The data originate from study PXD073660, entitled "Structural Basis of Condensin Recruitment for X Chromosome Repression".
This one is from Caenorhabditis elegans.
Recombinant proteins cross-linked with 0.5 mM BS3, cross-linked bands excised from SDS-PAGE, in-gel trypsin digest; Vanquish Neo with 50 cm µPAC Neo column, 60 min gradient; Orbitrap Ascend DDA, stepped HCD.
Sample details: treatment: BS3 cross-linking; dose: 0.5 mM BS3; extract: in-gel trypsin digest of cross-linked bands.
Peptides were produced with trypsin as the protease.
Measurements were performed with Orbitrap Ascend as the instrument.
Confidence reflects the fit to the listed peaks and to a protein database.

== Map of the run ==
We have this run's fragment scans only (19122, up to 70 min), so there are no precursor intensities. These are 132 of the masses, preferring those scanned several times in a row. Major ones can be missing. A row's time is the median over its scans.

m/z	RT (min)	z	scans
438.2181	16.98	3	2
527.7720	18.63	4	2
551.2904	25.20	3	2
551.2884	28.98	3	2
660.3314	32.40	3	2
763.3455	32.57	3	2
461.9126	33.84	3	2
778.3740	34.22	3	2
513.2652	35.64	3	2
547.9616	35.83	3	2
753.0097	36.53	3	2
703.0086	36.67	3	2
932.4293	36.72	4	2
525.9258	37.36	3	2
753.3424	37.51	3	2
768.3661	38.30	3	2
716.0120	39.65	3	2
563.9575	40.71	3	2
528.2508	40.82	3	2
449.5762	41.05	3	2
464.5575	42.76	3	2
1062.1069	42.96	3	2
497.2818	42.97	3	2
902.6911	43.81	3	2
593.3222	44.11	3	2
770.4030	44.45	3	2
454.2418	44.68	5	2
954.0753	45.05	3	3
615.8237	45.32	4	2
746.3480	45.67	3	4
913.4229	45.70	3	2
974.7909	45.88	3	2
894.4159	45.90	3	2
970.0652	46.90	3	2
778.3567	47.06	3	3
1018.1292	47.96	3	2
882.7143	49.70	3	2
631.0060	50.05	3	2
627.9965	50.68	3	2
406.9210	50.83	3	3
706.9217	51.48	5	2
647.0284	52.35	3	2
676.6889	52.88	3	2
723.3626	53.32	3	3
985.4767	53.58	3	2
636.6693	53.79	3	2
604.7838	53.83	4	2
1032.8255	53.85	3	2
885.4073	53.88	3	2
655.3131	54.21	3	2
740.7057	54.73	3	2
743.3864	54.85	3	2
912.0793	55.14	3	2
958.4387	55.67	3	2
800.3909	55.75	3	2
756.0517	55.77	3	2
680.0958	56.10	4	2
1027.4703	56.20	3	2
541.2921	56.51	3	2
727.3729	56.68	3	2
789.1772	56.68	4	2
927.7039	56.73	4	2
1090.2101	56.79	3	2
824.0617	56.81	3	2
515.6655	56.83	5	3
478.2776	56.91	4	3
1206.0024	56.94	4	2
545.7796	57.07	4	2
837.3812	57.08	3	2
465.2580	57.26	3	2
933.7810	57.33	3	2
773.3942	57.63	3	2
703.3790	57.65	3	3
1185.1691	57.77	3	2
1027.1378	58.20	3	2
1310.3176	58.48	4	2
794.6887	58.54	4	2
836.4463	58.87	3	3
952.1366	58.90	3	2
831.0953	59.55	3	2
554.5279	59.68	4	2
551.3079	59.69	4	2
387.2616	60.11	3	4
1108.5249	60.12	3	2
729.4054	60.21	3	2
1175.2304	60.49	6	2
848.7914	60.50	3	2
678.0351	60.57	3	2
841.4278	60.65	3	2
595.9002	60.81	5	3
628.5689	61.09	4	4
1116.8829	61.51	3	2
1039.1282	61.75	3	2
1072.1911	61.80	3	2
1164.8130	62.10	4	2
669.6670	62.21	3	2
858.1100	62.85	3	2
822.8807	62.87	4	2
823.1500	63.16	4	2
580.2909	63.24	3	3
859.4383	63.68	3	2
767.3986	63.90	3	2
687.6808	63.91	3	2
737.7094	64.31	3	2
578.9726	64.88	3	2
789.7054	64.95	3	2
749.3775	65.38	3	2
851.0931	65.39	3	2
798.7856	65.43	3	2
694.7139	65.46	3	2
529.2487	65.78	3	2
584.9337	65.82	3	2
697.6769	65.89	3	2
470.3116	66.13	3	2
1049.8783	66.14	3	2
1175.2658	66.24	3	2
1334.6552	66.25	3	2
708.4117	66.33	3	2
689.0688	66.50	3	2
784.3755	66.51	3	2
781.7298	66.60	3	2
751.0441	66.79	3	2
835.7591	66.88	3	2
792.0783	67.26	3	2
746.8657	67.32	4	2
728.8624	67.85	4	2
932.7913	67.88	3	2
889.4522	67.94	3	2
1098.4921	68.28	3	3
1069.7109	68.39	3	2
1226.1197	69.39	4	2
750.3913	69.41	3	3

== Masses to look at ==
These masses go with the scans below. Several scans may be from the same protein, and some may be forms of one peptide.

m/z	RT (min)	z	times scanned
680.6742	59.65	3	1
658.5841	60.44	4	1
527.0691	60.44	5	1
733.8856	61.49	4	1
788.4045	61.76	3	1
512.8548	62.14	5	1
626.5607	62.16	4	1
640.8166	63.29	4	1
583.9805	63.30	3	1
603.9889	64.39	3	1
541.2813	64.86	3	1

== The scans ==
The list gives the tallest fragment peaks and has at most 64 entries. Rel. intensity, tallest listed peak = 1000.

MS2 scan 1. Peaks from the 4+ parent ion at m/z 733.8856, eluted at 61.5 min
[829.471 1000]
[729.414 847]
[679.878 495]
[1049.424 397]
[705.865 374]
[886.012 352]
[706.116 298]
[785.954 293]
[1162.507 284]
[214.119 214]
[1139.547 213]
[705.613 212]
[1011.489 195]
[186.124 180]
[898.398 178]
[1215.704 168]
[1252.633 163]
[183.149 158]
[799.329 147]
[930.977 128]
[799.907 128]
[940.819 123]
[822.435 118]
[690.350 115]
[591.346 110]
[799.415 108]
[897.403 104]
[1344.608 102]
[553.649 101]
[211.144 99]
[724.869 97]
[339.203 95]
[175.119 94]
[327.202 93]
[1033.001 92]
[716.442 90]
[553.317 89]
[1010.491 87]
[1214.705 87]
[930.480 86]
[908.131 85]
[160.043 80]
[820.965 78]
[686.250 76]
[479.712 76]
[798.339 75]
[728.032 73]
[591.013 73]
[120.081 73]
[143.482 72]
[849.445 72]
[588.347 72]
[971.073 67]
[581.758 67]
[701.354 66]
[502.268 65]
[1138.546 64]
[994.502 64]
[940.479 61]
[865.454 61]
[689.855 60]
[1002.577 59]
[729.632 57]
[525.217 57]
Best match: IPEEFESC[Carbamidomethyl]GLLSIVGSRLNDKSVQVR
ID confidence: very strong
From: Condensin complex subunit 1 (dpy-28, Q9U2M1)
Ion assignments: y15++ at 829.471, y13++ at 729.414, y12++ at 679.878, b9 at 1049.424, y25++++ iso1 at 705.865, y16++ at 886.012, y25++++ iso2 at 706.116, y14++ at 785.954, b10 at 1162.507, y25++++ at 705.613, a2 at 183.149, y25+++ iso1 at 940.819, y16+++ iso1 at 591.346, b12-H2O at 1344.608, y15+++ iso1 at 553.649, b2 at 211.144, y1 at 175.119, int VQV at 327.202, y6 at 716.442, y15+++ at 553.317, y10 at 1214.705, y24+++ at 908.131, y16+++ at 591.013, imm. F at 120.081, y5 at 588.347, y18++ at 971.073, y25+++ at 940.479, prec-NH3++++ at 729.632

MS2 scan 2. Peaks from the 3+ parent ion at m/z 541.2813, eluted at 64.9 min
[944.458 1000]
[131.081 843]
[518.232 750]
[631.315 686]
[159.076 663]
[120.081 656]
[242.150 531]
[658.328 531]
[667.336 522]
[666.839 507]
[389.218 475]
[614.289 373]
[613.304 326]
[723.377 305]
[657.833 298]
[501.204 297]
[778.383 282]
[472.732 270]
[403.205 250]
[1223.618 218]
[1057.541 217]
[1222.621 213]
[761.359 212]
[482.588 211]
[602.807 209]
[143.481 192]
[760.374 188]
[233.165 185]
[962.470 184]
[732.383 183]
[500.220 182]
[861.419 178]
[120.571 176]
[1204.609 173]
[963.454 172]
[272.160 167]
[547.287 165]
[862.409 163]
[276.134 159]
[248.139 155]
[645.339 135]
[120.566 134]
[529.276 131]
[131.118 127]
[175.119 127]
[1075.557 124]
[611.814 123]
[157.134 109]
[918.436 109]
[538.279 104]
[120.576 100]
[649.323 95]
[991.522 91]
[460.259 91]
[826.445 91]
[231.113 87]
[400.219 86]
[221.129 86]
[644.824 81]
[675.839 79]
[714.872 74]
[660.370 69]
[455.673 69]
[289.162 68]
Best match: SAIQFLTT[Dehydrated]FLDNNR
ID confidence: strong
Alternative assignments: SAIQFLT[Dehydrated]TFLDNNR (very weak)
These differ only in where the modification sits.
From: Condensin complex subunit 1 (dpy-28, Q9U2M1)
Ion assignments, assuming the first: y8-H2O at 944.458, a2 at 131.081, y4 at 518.232, y5 at 631.315, b2 at 159.076, imm. F at 120.081, int IQ at 242.150, y11-NH3++ at 667.336, y11-H2O++ at 666.839, int IQF at 389.218, y5-NH3 at 614.289, y5-H2O at 613.304, y12-H2O++ at 723.377, y4-NH3 at 501.204, y6 at 778.383, y8-H2O++ at 472.732, y3 at 403.205, y10 iso1 at 1223.618, y9-H2O at 1057.541, y10 at 1222.621, y6-NH3 at 761.359, y10-H2O++ at 602.807, y6-H2O at 760.374, y8 at 962.470, y12++ at 732.383, y4-H2O at 500.220, y7 at 861.419, y10-H2O at 1204.609, b3 at 272.160, b5 at 547.287, int QF at 276.134, int QF-CO at 248.139, b5-H2O at 529.276, y1 at 175.119, y9 at 1075.557, y10++ at 611.814, y9++ at 538.279, b9 at 991.522, b8-H2O at 826.445, int T[Dehydrated]F at 231.113, b4 at 400.219, y11++ at 675.839, b6 at 660.370, y2 at 289.162

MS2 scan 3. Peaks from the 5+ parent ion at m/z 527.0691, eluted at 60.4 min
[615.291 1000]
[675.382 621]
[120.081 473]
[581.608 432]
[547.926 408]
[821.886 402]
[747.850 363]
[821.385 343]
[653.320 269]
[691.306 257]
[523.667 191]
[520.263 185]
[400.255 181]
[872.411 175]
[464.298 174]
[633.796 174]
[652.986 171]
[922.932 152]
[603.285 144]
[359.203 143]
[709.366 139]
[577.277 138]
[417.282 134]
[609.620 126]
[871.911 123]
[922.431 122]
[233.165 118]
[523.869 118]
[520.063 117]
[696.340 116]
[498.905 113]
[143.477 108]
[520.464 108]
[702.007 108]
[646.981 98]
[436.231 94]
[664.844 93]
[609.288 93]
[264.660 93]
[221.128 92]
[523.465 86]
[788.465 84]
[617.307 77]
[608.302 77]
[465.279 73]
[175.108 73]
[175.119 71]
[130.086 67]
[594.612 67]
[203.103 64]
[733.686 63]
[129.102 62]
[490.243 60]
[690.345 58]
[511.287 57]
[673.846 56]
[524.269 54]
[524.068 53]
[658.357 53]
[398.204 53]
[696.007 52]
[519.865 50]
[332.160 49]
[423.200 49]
Best match: KSAIQFLTTFLDNNRHGHDFNR
ID confidence: very strong
From: Condensin complex subunit 1 (dpy-28, Q9U2M1)
Ion assignments: y15+++ at 615.291, b6 at 675.382, imm. F at 120.081, y14+++ at 581.608, y13+++ at 547.926, y13++ iso1 at 821.886, y12++ at 747.850, y13++ at 821.385, y16+++ iso1 at 653.320, y11++ at 691.306, prec-NH3^5 at 523.667, b4 at 400.255, y14++ iso1 at 872.411, y10++ at 633.796, y16+++ at 652.986, y15++ iso1 at 922.932, y14++ at 871.911, y15++ at 922.431, prec-NH3^5 iso1 at 523.869, y12+++ at 498.905, y17+++ at 702.007, y3 at 436.231, b5++ at 264.660, prec-H2O^5 at 523.465, b7 at 788.465, int TT-CO at 175.108, y1 at 175.119, int TT at 203.103, b5-NH3 at 511.287, prec-NH3^5 iso3 at 524.269, prec-NH3^5 iso2 at 524.068, b6-NH3 at 658.357

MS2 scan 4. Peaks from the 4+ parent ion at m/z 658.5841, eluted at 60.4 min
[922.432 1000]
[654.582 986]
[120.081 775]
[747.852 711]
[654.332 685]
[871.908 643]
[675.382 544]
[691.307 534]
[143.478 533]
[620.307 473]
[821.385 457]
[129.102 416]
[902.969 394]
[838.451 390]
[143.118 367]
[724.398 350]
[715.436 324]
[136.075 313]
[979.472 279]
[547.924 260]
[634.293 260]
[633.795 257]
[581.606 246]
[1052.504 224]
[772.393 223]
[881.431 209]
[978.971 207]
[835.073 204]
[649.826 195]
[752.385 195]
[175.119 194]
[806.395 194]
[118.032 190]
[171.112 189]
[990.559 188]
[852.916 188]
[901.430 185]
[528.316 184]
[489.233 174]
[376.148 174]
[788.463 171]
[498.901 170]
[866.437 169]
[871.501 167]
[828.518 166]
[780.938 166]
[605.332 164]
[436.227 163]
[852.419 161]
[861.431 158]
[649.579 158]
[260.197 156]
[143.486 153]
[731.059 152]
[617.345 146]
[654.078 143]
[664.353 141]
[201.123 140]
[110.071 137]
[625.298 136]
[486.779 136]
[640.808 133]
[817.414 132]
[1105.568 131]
The same neutral mass as scan 3, at another charge and at about the same time. Recurring here: that scan's y11++, y12++, y12+++, y13++, y13+++, y14++, y14+++ and y15++.
Best match: KSAIQFLTTFLDNNRHGHDFNR
ID confidence: very strong
From: Condensin complex subunit 1 (dpy-28, Q9U2M1)
Ion assignments: y15++ at 922.432, prec-NH3++++ iso1 at 654.582, imm. F at 120.081, y12++ at 747.852, prec-NH3++++ at 654.332, y14++ at 871.908, b6 at 675.382, y11++ at 691.307, y13++ at 821.385, y16++ iso1 at 979.472, y13+++ at 547.924, y10++ iso1 at 634.293, y10++ at 633.795, y14+++ at 581.606, y17++ at 1052.504, y16++ at 978.971, y21+++ at 835.073, y1 at 175.119, b9 at 990.559, b5 at 528.316, b7 at 788.463, y12+++ at 498.901, b8-H2O at 871.501, y3 at 436.227, b11-NH3++ at 617.345, prec-H2O++++ at 654.078, imm. H at 110.071, b9-H2O++ at 486.779

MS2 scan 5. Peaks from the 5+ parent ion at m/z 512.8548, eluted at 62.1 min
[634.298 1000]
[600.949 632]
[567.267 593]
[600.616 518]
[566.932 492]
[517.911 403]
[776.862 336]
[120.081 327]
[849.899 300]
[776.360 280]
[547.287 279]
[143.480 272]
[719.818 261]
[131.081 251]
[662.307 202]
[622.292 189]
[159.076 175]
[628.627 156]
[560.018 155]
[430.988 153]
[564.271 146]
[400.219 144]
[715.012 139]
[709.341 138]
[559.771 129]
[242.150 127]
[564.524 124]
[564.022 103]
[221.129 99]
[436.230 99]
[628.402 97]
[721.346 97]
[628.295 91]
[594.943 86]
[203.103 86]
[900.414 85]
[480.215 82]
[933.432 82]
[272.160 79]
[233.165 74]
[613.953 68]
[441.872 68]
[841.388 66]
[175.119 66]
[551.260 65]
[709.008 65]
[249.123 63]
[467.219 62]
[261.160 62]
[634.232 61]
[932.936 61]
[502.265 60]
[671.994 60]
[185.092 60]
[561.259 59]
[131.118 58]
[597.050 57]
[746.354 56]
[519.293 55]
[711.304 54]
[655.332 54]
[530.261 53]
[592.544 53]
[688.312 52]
Against scan 2, this peptide measures about 938.42 Da heavier. Shared peaks include scan 2's b2, b3, b4, b5 and y1.
Best match: SAIQFLTTFLDNNRH[Carbamidomethyl]GHDFNR
ID confidence: weak
Alternative assignments: SAIQFLTTFLDNNRHGH[Carbamidomethyl]DFNR (very weak)
These differ only in where the modification sits.
From: Condensin complex subunit 1 (dpy-28, Q9U2M1), if the peptide is right
Ion assignments, assuming the first: y15+++ at 634.298, y14+++ iso1 at 600.949, y13+++ iso1 at 567.267, y14+++ at 600.616, y13+++ at 566.932, y12+++ at 517.911, y12++ iso1 at 776.862, imm. F at 120.081, y13++ at 849.899, y12++ at 776.360, b5 at 547.287, y11++ at 719.818, a2 at 131.081, y10++ at 662.307, b2 at 159.076, b4 at 400.219, b18+++ iso1 at 709.341, int IQ at 242.150, int TF-CO at 221.129, y3 at 436.230, int TT at 203.103, y14++ at 900.414, y11+++ at 480.215, b3 at 272.160, int FL-CO at 233.165, y10+++ at 441.872, y13-NH3++ at 841.388, y1 at 175.119, y4 at 551.260, b18+++ at 709.008, int TF at 249.123, int FL at 261.160, y16+++ at 671.994, int TT-H2O at 185.092, a5 at 519.293, y11-NH3++ at 711.304, b5-NH3 at 530.261, y5 at 688.312

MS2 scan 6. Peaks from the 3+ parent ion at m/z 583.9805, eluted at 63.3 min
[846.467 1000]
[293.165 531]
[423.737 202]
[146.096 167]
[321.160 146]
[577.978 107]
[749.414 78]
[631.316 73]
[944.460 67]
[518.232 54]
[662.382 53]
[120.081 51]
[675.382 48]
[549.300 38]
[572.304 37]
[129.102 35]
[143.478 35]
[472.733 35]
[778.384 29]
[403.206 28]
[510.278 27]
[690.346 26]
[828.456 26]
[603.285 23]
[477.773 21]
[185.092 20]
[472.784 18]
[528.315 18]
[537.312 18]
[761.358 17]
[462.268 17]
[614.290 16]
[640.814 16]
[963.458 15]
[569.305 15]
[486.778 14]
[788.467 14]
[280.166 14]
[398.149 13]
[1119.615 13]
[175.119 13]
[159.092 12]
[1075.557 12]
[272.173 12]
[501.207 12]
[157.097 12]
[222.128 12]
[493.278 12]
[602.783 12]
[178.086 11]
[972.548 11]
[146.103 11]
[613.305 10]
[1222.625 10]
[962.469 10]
Best match: KSAIQFLTT[Dehydrated]FLDNNR
ID confidence: weak
Alternative assignments: KSAIQFLT[Dehydrated]TFLDNNR (weak)
These differ only in where the modification sits.
From: Condensin complex subunit 1 (dpy-28, Q9U2M1)
Ion assignments, assuming the first: prec-H2O+++ at 577.978, y5 at 631.316, y8-H2O at 944.460, y4 at 518.232, imm. F at 120.081, b6 at 675.382, y8-H2O++ at 472.733, y6 at 778.384, y3 at 403.206, b9-H2O++ at 477.773, b5 at 528.315, y6-NH3 at 761.358, y5-NH3 at 614.290, b9++ at 486.778, b7 at 788.467, b10 at 1119.615, y1 at 175.119, y9 at 1075.557, y4-NH3 at 501.207, b9 at 972.548, y5-H2O at 613.305, y10 at 1222.625, y8 at 962.469

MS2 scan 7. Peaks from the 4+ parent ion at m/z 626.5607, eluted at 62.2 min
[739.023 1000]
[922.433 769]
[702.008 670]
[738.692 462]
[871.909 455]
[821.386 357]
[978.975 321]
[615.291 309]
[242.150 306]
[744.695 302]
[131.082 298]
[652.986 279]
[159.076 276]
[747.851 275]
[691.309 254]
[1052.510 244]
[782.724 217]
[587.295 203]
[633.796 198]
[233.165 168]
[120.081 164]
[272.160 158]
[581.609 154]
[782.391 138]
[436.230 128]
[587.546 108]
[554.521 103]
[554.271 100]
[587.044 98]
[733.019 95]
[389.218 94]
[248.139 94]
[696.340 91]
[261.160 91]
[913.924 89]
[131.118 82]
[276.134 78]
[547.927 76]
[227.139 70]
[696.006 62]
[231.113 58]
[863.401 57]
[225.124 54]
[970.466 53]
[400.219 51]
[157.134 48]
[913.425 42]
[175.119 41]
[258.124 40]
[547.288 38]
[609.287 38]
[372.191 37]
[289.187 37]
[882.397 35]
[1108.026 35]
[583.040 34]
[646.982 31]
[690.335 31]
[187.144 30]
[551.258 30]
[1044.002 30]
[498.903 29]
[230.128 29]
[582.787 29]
Compared with scan 4, the neutral mass is about 128.09 Da lighter. Shared peaks include scan 4's y12+++, y13++, y13+++, y14++, y14+++, y15++, y16++ and y17++. Shifted by that mass: scan 4's b5 to 400.219 (b4 here), b6 to 547.288 (b5 here).
Best match: SAIQFLTTFLDNNRHGHDFNR
ID confidence: very strong
From: Condensin complex subunit 1 (dpy-28, Q9U2M1)
Ion assignments: b19+++ at 739.023, y15++ at 922.433, y17+++ at 702.008, y14++ at 871.909, y13++ at 821.386, y16++ at 978.975, y15+++ at 615.291, int IQ at 242.150, y18+++ at 744.695, a2 at 131.082, y16+++ at 652.986, b2 at 159.076, y12++ at 747.851, y11++ at 691.309, y17++ at 1052.510, y19+++ iso1 at 782.724, y19++++ iso1 at 587.295, y10++ at 633.796, int FL-CO at 233.165, imm. F at 120.081, b3 at 272.160, y14+++ at 581.609, y19+++ at 782.391, y3 at 436.230, y19++++ iso2 at 587.546, y19++++ at 587.044, int IQF at 389.218, int FL at 261.160, y15-NH3++ at 913.924, y4++ at 276.134, y13+++ at 547.927, y14-NH3++ at 863.401, y16-NH3++ at 970.466, b4 at 400.219, y15-H2O++ at 913.425, y1 at 175.119, b5 at 547.288, y7 at 882.397, y4 at 551.258, y17-NH3++ at 1044.002, y12+++ at 498.903

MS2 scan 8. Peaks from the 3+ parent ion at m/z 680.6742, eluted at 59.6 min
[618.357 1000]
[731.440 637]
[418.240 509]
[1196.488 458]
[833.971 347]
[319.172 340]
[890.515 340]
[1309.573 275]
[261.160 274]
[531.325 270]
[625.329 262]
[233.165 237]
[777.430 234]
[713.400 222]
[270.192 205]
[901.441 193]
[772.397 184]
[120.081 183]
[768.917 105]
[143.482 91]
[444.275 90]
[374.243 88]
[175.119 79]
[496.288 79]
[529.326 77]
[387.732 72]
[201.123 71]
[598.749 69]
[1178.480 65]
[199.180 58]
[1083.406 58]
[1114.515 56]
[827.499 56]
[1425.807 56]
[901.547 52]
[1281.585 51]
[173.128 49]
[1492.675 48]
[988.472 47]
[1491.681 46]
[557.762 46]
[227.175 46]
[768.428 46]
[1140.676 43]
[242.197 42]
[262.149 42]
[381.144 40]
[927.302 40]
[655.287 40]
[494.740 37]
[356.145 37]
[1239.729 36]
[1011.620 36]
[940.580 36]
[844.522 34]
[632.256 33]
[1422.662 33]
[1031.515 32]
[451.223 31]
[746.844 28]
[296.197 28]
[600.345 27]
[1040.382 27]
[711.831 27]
Best match: RIPEEFESC[Trioxidation]GLLSIVGSR
ID confidence: strong
From: Condensin complex subunit 1 (dpy-28, Q9U2M1)
Ion assignments: y6 at 618.357, y7 at 731.440, y4 at 418.240, b10 at 1196.488, y3 at 319.172, b11 at 1309.573, y5 at 531.325, b5 at 625.329, b2 at 270.192, b7 at 901.441, b6 at 772.397, imm. F at 120.081, y1 at 175.119, b4 at 496.288, int LS at 201.123, b10++ at 598.749, b10-H2O at 1178.480, int LL-CO at 199.180, y8-NH3 at 827.499, y9 at 901.547, a11 at 1281.585, int LS-CO at 173.128, b13-H2O iso1 at 1492.675, b8 at 988.472, b13-H2O at 1491.681, int LL at 227.175, a2 at 242.197, y2 at 262.149, b11++ at 655.287, b8++ at 494.740, int PEE at 356.145, y8 at 844.522, int PEEFE at 632.256, b12 at 1422.662, b7++ at 451.223, y6-H2O at 600.345, b12++ at 711.831

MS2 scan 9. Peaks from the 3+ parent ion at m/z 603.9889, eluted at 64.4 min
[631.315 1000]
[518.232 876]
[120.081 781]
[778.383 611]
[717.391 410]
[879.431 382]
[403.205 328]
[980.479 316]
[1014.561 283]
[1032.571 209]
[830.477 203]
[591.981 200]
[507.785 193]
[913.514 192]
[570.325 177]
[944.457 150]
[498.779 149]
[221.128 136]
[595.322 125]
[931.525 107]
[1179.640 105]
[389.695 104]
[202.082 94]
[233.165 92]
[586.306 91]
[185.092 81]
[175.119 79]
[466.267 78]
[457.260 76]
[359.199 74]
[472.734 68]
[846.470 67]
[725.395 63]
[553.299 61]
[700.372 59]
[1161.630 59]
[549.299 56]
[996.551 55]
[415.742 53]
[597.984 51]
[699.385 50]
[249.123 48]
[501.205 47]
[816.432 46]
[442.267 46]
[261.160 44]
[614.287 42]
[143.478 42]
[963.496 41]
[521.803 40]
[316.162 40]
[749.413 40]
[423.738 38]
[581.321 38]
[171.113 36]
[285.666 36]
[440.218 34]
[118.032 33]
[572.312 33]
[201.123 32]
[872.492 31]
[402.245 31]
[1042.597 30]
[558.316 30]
Relative to scan 2, the neutral mass is about 188.12 Da heavier. Shared peaks include scan 2's y1, y3, y4, y5 and y6. Shifted by that mass: that scan's b9 to 1179.640 (b10 here).
Best match: [Acetyl]-KSAIQFLTTFLDNNR
ID confidence: moderate
From: Condensin complex subunit 1 (dpy-28, Q9U2M1), if the peptide is right
Ion assignments: y5 at 631.315, y4 at 518.232, imm. F at 120.081, y6 at 778.383, b6 at 717.391, y7 at 879.431, y3 at 403.205, y8 at 980.479, b9-H2O at 1014.561, b9 at 1032.571, b7 at 830.477, b9-H2O++ at 507.785, b8-H2O at 913.514, b5 at 570.325, int TF-CO at 221.128, b8 at 931.525, b10 at 1179.640, y6++ at 389.695, int FL-CO at 233.165, y1 at 175.119, b8++ at 466.267, b8-H2O++ at 457.260, b6++ at 359.199, b5-NH3 at 553.299, b6-NH3 at 700.372, b10-H2O at 1161.630, b7++ at 415.742, prec-H2O+++ at 597.984, b6-H2O at 699.385, int TF at 249.123, y4-NH3 at 501.205, b4 at 442.267, int FL at 261.160, y5-NH3 at 614.287, y5++ at 316.162, b10-H2O++ at 581.321, b1 at 171.113, b5++ at 285.666, y7++ at 440.218

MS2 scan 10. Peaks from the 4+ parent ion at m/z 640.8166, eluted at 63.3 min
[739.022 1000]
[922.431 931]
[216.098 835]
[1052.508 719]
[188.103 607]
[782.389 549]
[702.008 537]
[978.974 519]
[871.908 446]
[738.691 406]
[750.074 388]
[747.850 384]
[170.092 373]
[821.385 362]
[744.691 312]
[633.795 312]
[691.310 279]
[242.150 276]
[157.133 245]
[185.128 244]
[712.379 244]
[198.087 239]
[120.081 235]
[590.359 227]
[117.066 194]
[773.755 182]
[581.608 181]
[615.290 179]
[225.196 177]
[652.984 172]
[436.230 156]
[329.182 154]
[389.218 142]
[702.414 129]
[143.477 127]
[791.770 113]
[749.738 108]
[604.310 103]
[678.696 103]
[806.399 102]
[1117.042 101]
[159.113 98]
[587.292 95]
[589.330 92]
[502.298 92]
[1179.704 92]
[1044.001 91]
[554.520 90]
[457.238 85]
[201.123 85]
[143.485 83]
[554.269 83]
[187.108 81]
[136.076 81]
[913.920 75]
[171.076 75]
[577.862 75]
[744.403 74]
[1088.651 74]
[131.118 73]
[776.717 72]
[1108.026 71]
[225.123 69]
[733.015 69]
Relative to scan 7, the neutral mass is about 57.02 Da heavier. Shared peaks include scan 7's y15++, y15+++, y16++, y16+++, y17++, y17+++, y18+++ and y19+++. Shifted by that mass: scan 7's b2 to 216.098, b3 to 329.182, b4 to 457.238, b5 to 604.310.
Best match: [Carbamidomethyl]-SAIQFLTTFLDNNRHGHDFNR
ID confidence: weak
From: Condensin complex subunit 1 (dpy-28, Q9U2M1), if the peptide is right
Ion assignments: y15++ at 922.431, b2 at 216.098, y17++ at 1052.508, a2 at 188.103, y19+++ at 782.389, y17+++ at 702.008, y16++ at 978.974, y14++ at 871.908, y12++ at 747.850, y13++ at 821.385, y18+++ at 744.691, y10++ at 633.795, y11++ at 691.310, int IQ at 242.150, int AI-CO at 157.133, int AI at 185.128, b2-H2O at 198.087, imm. F at 120.081, a1 at 117.066, y14+++ at 581.608, y15+++ at 615.290, y16+++ at 652.984, y3 at 436.230, b3 at 329.182, int IQF at 389.218, b5 at 604.310, y17-NH3++ at 1044.001, b4 at 457.238, y15-NH3++ at 913.920, y18-NH3++ at 1108.026

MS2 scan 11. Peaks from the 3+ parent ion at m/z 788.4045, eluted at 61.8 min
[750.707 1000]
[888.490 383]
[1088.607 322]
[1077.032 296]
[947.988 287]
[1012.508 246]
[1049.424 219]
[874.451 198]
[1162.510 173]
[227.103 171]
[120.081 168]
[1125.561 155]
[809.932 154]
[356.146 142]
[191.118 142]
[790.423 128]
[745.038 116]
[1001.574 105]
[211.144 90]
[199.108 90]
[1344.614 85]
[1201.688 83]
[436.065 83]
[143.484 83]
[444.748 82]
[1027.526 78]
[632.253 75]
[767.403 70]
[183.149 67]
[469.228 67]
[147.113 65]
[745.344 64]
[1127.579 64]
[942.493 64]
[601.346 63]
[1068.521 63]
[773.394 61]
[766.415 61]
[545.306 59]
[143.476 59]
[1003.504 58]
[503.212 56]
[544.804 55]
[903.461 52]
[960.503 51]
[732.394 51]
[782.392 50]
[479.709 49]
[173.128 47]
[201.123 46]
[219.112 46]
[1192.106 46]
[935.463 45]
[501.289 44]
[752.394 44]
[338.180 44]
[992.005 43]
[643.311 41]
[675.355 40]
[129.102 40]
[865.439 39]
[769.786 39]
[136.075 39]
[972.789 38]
Relative to scan 1, the neutral mass is about 569.32 Da lighter. Recurring here: scan 1's b2, b9 and b10. Shifted by that mass, divided by the ion's charge: that scan's y13++ to 444.748 (y8++ here), y14++ to 501.289 (y9++ here), y15++ to 544.804 (y10++ here), y16++ to 601.346 (y11++ here), y25+++ to 750.707 (y20+++ here).
Best match: IPEEFESC[Carbamidomethyl]GLLSIVGSRLNDK
ID confidence: very strong
From: Condensin complex subunit 1 (dpy-28, Q9U2M1)
Ion assignments: y20+++ at 750.707, y8 at 888.490, y10 at 1088.607, y19++ at 1077.032, y17++ at 947.988, y18++ at 1012.508, b9 at 1049.424, y16++ at 874.451, b10 at 1162.510, int PE at 227.103, imm. F at 120.081, y20++ at 1125.561, y15++ at 809.932, int PEE at 356.146, y9 at 1001.574, b2 at 211.144, int PE-CO at 199.108, b12-H2O at 1344.614, y11 at 1201.688, y8++ at 444.748, int PEEFE at 632.253, a2 at 183.149, b4 at 469.228, y1 at 147.113, b6 at 745.344, y11++ at 601.346, y19-NH3++ at 1068.521, y14++ at 766.415, y10++ iso1 at 545.306, y18-H2O++ at 1003.504, int PEEF at 503.212, y10++ at 544.804, y6 at 732.394, prec-H2O+++ at 782.392, int LS-CO at 173.128, int LS at 201.123, y9++ at 501.289, y1-H2O at 129.102, y16-H2O++ at 865.439

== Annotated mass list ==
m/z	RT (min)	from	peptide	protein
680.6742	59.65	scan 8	RIPEEFESC[Trioxidation]GLLSIVGSR	dpy-28
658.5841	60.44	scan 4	KSAIQFLTTFLDNNRHGHDFNR	dpy-28
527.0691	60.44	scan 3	KSAIQFLTTFLDNNRHGHDFNR	dpy-28
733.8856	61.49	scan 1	IPEEFESC[Carbamidomethyl]GLLSIVGSRLNDKSVQVR	dpy-28
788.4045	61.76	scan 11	IPEEFESC[Carbamidomethyl]GLLSIVGSRLNDK	dpy-28
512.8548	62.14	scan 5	SAIQFLTTFLDNNRH[Carbamidomethyl]GHDFNR (uncertain)	dpy-28, if the peptide is right
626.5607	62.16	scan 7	SAIQFLTTFLDNNRHGHDFNR	dpy-28
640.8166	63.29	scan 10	[Carbamidomethyl]-SAIQFLTTFLDNNRHGHDFNR (uncertain)	dpy-28, if the peptide is right
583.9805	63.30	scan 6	KSAIQFLTT[Dehydrated]FLDNNR (site uncertain)	dpy-28
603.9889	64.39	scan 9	[Acetyl]-KSAIQFLTTFLDNNR (uncertain)	dpy-28, if the peptide is right
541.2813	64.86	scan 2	SAIQFLTT[Dehydrated]FLDNNR (site uncertain)	dpy-28

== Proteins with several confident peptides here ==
- Scans 1, 2, 3, 4, 6, 7, 8 and 11: 7 peptides of Condensin complex subunit 1 (dpy-28, Q9U2M1). These scans cover residues 460-508 of its 1499 residues. Scans 5, 9 and 10 may belong here too.